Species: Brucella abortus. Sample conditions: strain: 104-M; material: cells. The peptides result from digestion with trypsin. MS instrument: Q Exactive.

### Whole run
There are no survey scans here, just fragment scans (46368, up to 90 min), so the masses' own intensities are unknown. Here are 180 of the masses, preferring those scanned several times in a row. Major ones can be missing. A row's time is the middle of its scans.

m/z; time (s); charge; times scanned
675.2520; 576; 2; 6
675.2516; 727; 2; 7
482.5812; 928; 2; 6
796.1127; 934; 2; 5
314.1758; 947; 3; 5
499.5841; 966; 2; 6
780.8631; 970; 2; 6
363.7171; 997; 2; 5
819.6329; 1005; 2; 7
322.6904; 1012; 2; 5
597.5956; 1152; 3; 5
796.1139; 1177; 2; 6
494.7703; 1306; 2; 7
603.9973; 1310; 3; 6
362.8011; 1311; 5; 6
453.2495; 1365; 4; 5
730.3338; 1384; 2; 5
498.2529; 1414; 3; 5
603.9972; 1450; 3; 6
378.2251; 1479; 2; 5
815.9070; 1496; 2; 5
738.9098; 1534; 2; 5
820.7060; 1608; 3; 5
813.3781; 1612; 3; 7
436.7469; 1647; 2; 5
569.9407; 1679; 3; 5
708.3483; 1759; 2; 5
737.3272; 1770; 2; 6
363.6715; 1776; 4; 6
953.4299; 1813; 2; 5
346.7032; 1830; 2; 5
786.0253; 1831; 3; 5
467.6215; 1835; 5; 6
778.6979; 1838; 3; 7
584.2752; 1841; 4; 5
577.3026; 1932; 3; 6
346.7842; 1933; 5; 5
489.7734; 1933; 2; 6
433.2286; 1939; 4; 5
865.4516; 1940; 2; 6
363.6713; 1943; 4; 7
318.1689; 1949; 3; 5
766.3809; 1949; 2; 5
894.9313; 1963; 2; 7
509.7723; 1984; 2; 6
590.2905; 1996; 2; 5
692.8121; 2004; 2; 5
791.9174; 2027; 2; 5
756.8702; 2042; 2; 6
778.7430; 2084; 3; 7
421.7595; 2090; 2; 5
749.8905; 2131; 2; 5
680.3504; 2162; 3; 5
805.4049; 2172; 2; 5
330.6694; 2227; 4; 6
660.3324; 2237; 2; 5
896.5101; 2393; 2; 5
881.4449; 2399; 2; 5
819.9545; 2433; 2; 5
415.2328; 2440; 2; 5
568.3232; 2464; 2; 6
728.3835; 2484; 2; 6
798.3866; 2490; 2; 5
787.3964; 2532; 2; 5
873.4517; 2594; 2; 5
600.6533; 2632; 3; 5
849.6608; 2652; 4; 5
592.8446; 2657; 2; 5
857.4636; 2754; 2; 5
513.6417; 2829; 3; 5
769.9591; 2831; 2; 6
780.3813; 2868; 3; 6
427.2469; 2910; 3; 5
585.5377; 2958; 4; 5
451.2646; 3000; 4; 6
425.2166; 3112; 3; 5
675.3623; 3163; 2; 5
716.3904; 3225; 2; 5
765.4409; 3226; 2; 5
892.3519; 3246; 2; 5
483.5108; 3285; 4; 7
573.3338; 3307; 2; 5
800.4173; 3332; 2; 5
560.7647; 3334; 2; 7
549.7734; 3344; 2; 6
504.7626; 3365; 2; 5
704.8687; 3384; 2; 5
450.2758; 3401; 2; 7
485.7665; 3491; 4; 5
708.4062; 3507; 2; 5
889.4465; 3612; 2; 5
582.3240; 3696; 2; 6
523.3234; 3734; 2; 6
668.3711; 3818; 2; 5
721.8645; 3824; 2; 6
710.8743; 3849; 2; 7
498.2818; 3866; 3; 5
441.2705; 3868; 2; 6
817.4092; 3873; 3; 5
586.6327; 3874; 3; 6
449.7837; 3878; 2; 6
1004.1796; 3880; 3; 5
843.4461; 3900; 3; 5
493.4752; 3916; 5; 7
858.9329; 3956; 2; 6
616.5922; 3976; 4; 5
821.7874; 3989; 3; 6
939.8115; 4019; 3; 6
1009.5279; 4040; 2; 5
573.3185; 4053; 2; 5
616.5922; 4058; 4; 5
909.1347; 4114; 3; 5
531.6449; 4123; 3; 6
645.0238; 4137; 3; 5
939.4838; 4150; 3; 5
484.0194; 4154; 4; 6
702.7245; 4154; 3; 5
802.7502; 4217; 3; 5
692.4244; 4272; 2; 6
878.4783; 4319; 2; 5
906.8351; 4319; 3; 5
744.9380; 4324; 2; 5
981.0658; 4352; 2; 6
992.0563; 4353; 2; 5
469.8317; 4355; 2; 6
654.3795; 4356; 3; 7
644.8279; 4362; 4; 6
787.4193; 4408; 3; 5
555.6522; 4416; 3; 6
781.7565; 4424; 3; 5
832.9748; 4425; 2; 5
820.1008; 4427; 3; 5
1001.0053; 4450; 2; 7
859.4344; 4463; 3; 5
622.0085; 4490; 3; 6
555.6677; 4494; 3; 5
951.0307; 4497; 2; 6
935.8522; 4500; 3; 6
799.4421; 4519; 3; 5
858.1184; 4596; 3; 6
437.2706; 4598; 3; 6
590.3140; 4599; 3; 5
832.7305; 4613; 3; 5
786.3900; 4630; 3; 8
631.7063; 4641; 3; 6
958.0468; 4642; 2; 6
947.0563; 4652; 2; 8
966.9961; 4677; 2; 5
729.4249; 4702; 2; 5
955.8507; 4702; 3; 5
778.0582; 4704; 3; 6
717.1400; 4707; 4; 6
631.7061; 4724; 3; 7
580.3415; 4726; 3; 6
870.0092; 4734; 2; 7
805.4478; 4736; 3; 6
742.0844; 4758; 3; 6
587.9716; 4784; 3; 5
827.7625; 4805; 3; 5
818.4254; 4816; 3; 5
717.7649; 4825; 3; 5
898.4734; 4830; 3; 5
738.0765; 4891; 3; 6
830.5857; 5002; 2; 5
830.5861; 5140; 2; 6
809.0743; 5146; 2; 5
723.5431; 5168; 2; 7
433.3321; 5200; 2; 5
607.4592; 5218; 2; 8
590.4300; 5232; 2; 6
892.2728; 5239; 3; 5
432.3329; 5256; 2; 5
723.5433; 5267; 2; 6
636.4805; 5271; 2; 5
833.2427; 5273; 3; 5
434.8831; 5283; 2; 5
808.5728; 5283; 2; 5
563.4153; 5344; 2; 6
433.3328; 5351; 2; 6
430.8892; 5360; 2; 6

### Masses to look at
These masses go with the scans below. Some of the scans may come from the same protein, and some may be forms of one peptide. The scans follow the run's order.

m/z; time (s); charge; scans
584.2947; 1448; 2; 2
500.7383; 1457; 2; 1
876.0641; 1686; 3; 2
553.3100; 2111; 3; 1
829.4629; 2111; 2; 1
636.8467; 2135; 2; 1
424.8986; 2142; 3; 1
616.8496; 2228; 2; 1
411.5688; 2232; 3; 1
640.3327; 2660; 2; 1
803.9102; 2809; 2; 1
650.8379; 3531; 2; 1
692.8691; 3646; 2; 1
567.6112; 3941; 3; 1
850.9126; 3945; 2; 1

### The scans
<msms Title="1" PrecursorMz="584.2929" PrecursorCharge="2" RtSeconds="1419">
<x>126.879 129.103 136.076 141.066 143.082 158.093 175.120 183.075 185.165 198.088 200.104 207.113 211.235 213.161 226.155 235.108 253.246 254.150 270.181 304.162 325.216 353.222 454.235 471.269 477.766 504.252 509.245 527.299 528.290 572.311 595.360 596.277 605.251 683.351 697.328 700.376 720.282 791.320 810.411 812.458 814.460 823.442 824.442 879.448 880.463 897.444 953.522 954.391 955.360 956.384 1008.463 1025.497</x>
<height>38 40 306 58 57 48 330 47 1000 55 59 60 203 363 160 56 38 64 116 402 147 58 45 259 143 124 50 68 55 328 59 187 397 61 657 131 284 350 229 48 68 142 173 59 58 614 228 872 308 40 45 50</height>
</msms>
Peak assignments: y1 = 175.120, y4 = 509.245, y5 = 596.277, y6 = 697.328, y7 = 810.411, y8 = 897.444, y9 = 1025.497, b2 = 143.082, b6 = 572.311, y1-17 = 158.093, y9-17 = 1008.463, y9-18^2 = 504.252, b5-17 = 454.235, immonium Y = 136.076
Possible peptides:
1. AAQSLTSNYGR [confident]

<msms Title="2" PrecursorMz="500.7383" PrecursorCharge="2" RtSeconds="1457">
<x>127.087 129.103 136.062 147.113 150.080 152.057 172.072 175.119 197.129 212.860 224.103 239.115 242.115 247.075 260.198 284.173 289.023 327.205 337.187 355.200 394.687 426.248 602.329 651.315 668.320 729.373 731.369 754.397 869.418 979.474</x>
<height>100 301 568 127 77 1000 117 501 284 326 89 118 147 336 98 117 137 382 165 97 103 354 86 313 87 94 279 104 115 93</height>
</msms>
Peak assignments: y1 = 147.113, y2 = 284.173, y4 = 426.248, y7 = 754.397, y8 = 869.418, b2 = 247.075, y1-18 = 129.103
Possible peptides:
1. MDAAWAAHK [confident]

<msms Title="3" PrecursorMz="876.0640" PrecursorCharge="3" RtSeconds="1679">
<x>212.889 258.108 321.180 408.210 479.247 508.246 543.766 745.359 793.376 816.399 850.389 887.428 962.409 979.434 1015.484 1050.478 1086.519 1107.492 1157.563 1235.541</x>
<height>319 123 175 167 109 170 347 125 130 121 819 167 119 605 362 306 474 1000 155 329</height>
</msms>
Peak assignments: no ion series assigned
Possible peptides: unidentified

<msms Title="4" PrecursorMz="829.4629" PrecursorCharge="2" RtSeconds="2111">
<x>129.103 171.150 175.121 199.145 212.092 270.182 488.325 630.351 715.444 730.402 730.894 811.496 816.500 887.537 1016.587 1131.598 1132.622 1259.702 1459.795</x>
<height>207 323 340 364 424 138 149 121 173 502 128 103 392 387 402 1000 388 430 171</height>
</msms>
Peak assignments: y1 = 175.121, y7 = 715.444, y8 = 816.500, y9 = 887.537, y10 = 1016.587, y11 = 1131.598, y12 = 1259.702, y12^2 = 630.351, y14 = 1459.795, y14^2 = 730.402, b2 = 199.145, b3 = 270.182, a2 = 171.150
Possible peptides:
1. VVAEKDEATASGIIVR [confident]

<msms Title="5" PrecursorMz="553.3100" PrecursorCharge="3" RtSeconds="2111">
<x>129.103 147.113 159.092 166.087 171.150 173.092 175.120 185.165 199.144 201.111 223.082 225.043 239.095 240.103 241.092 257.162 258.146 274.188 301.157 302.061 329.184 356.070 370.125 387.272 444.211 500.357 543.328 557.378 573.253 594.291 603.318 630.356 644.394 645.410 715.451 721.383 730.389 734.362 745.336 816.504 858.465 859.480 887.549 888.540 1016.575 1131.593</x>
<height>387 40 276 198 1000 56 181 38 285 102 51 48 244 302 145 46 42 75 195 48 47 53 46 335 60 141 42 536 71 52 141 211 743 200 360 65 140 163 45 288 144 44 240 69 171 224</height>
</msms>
The same neutral mass as scan 4, in a different charge state and at about the same time. Shared peaks include that scan's b2, y1, y7, y8, y10, y11, y12^2 and y14^2.
Peak assignments: y1 = 175.120, y2 = 274.188, y3 = 387.272, y4 = 500.357, y5 = 557.378, y7 = 715.451, y8 = 816.504, y10 = 1016.575, y11 = 1131.593, y12^2 = 630.356, y14^2 = 730.389, b2 = 199.144, y2-17 = 257.162, y14-18^2 = 721.383, a2 = 171.150, int. AT = 173.092, int. EK = 258.146, int. AEK = 329.184, int. AEKD = 444.211
Possible peptides:
1. VVAEKDEATASGIIVR [confident]

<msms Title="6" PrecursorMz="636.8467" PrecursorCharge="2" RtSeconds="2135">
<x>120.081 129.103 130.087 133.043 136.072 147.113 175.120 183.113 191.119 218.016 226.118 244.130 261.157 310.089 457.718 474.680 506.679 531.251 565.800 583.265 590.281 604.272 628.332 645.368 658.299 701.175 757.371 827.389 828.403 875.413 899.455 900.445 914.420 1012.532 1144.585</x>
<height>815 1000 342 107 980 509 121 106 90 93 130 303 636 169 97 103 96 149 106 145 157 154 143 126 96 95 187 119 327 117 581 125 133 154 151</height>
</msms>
Peak assignments: y1 = 147.113, y2 = 261.157, y11 = 1144.585, b6 = 658.299, b7 = 757.371, b8 = 828.403, b9 = 899.455, b10 = 1012.532, y1-18 = 129.103, y1-17 = 130.087, y2-17 = 244.130, parent-17^2 = 628.332
Possible peptides:
1. KGDDELVAAINK [confident]

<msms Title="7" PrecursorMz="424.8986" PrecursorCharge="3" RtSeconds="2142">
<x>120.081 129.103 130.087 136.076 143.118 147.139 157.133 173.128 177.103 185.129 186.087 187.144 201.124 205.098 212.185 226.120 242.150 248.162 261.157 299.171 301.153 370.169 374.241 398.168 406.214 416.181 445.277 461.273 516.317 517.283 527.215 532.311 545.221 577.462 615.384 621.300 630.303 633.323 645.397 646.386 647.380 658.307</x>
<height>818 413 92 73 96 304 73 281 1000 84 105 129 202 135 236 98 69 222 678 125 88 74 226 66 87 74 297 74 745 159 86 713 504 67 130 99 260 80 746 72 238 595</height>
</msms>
Peak assignments: y2 = 261.157, y3 = 374.241, y4 = 445.277, y5 = 516.317, y6 = 615.384, b3 = 301.153, b4 = 416.181, b5 = 545.221, b6 = 658.307, y1-18 = 129.103, y1-17 = 130.087, b4-18 = 398.168, b5-18 = 527.215, int. VAA = 242.150, int. AIN = 299.171
Possible peptides:
1. KGDDELVAAINK [confident]

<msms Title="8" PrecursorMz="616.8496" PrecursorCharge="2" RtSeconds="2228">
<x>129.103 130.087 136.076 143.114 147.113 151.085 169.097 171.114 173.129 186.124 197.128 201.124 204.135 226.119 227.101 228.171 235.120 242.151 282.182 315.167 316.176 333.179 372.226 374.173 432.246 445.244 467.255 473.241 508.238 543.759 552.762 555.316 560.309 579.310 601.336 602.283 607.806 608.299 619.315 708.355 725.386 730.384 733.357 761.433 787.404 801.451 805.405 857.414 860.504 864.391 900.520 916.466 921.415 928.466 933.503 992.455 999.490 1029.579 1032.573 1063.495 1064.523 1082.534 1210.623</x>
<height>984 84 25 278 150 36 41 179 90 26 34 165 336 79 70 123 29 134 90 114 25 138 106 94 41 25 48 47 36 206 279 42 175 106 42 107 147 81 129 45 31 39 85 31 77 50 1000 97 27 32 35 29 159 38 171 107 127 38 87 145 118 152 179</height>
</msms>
Peak assignments: y1 = 147.113, y2 = 204.135, y3 = 333.179, y4 = 432.246, y5 = 579.310, y6 = 708.355, y7 = 805.405, y8 = 933.503, y8^2 = 467.255, y9 = 1032.573, y10^2 = 560.309, b2 = 201.124, b7 = 801.451, b8 = 900.520, y1-18 = 129.103, y1-17 = 130.087, y2-18 = 186.124, y3-18 = 315.167, y7-18 = 787.404, b3-18 = 282.182, a2 = 173.129, int. PEF = 374.173, int. PEFV = 473.241, int. PEFVE = 602.283
Possible peptides:
1. LSVKPEFVEGK [confident]

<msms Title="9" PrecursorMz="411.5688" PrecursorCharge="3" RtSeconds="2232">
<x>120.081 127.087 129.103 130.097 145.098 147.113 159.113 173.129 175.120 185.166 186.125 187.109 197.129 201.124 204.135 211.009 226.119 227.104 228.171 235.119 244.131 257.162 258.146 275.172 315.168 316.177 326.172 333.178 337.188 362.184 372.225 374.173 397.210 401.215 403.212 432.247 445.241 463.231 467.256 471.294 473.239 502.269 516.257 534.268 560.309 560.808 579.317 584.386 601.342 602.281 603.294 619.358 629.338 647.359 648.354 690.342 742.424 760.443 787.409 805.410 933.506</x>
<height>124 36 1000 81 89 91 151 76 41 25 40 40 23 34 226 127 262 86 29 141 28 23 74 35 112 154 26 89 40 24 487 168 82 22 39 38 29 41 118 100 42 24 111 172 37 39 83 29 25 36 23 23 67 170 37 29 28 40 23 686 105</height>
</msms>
Same neutral mass as scan 8, at another charge and at about the same time. The peaks in common include that scan's y2, y3, y4, y5, y7, y8, y8^2 and y10^2.
Peak assignments: y1 = 147.113, y2 = 204.135, y3 = 333.178, y4 = 432.247, y5 = 579.317, y7 = 805.410, y7^2 = 403.212, y8 = 933.506, y8^2 = 467.256, y10^2 = 560.309, b2 = 201.124, y1-18 = 129.103, y2-18 = 186.125, y2-17 = 187.109, y3-18 = 315.168, y7-18 = 787.409, a2 = 173.129, int. PEF = 374.173, int. PEFV = 473.239, int. KPEF = 502.269, int. PEFVE = 602.281, immonium F = 120.081, y10^2+i = 560.808
Possible peptides:
1. LSVKPEFVEGK [confident]

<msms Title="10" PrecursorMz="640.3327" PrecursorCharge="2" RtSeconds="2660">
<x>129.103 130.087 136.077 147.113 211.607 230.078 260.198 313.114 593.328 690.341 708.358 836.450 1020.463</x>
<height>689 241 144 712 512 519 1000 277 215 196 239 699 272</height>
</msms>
Peak assignments: y1 = 147.113, y2 = 260.198, y5 = 593.328, y6 = 708.358, y7 = 836.450, b2 = 230.078, b9 = 1020.463, y1-18 = 129.103, y1-17 = 130.087, y6-18 = 690.341, b3-18 = 313.114
Possible peptides:
1. NDTIKDFADLK [confident]

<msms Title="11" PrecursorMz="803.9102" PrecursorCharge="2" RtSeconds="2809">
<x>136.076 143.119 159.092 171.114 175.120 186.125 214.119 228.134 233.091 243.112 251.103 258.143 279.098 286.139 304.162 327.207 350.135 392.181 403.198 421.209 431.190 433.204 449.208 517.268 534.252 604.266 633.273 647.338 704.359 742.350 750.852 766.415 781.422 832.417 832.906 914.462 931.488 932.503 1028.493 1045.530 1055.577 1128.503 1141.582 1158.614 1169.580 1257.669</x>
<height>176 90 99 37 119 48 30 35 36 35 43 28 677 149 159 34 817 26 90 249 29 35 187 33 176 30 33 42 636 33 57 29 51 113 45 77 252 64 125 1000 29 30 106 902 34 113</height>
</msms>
Peak assignments: y1 = 175.120, y2 = 304.162, y3 = 433.204, y4 = 534.252, y5 = 647.338, y6 = 704.359, y8 = 931.488, y9 = 1045.530, y10 = 1158.614, b2 = 279.098, b3 = 350.135, b4 = 449.208, y8-17 = 914.462, y9-17 = 1028.493, y10-17 = 1141.582, b4-18 = 431.190, a2 = 251.103, a4 = 421.209, int. AV-28 = 143.119, int. AV = 171.114, int. IN = 228.134, int. NQ = 243.112, int. DAV = 286.139, immonium Y = 136.076
Possible peptides:
1. YDAVINQVGITEER [confident]

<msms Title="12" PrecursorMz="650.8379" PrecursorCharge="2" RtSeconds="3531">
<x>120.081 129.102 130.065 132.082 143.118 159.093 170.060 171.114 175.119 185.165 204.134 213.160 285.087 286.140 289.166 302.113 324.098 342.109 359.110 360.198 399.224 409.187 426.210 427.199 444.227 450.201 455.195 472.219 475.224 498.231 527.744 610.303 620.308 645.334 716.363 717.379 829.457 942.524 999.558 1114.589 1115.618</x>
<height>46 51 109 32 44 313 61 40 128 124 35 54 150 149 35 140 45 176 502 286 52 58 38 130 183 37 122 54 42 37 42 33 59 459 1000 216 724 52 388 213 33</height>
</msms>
Peak assignments: y1 = 175.119, y2 = 289.166, y3 = 360.198, y4 = 475.224, y6 = 645.334, y7 = 716.363, y8 = 829.457, y9 = 942.524, y10 = 999.558, y11 = 1114.589, b2 = 302.113, b4 = 472.219, a4 = 444.227, int. GL-28 = 143.118, int. GL = 171.114, int. DGL = 286.140, int. DGLI = 399.224, immonium W = 159.093
Possible peptides:
1. WDGLIAGLDANR [confident]

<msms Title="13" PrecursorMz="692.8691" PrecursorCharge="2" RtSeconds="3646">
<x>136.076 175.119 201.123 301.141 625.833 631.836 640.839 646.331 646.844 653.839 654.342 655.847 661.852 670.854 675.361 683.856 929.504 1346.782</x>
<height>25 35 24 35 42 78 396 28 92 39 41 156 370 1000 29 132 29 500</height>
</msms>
Peak assignments: no ion series assigned
Possible peptides: unidentified

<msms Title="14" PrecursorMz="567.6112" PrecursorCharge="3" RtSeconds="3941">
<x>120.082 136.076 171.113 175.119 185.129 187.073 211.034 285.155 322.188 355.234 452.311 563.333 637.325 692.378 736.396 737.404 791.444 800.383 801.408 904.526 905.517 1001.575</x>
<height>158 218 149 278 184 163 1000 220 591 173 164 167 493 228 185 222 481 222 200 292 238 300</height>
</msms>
Peak assignments: y1 = 175.119, y2 = 322.188, y6 = 800.383, b2 = 187.073, immonium F = 120.082, immonium Y = 136.076
Possible peptides:
1. ADATLNDSLSYLDFR [probable]
Probably mixed in: MPLVEQFLR, charge 2, m/z 566.81; its peaks: y4 = 563.333, y6 = 791.444, y7 = 904.526, y8 = 1001.575

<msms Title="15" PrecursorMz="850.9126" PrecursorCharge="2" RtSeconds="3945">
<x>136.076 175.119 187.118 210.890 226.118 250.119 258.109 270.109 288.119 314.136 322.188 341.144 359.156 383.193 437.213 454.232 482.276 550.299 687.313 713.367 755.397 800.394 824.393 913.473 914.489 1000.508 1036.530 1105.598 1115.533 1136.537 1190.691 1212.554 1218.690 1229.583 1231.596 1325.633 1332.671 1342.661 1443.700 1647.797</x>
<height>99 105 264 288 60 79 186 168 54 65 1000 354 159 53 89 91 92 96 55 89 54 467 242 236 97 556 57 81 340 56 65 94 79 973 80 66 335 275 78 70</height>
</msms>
The same neutral mass as scan 14, at another charge and at about the same time. Recurring here: scan 14's y1, y2 and y6.
Peak assignments: y1 = 175.119, y2 = 322.188, y3 = 437.213, y4 = 550.299, y5 = 713.367, y6 = 800.394, y7 = 913.473, y8 = 1000.508, y9 = 1115.533, y10 = 1229.583, y11 = 1342.661, y12 = 1443.700, b3 = 258.109, b4 = 359.156, y10-17 = 1212.554, y11-17 = 1325.633, b4-18 = 341.144, b5-18 = 454.232, int. DAT-18 = 270.109, int. DAT = 288.119, immonium Y = 136.076
Possible peptides:
1. ADATLNDSLSYLDFR [confident]

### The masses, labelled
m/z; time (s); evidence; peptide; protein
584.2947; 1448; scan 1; AAQSLTSNYGR; fliY
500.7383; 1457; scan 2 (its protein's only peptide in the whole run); MDAAWAAHK; ATPase, AFG1 family (Q57AW9) (rests on one peptide)
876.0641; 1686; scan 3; unknown; -
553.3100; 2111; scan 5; VVAEKDEATASGIIVR; fliY
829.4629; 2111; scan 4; VVAEKDEATASGIIVR; fliY
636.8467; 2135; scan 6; KGDDELVAAINK; fliY
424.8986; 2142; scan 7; KGDDELVAAINK; fliY
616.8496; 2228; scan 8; LSVKPEFVEGK; fliY
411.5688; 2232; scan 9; LSVKPEFVEGK; fliY
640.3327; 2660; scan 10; NDTIKDFADLK; fliY
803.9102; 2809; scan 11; YDAVINQVGITEER; fliY
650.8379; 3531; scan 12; WDGLIAGLDANR; fliY
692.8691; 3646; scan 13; unknown; -
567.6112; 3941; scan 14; ADATLNDSLSYLDFR; fliY
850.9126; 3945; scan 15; ADATLNDSLSYLDFR; fliY

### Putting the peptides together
- Scans 1, 4, 5, 6, 7, 8, 9, 10, 11, 12, 14 and 15: 8 peptides of FliY, amino acid ABC transporter, periplasmic amino acid-binding protein (fliY, Q578H0). These scans cover residues 71-107, 130-140, 144-154, 181-195 and 205-232 of its 257 residues.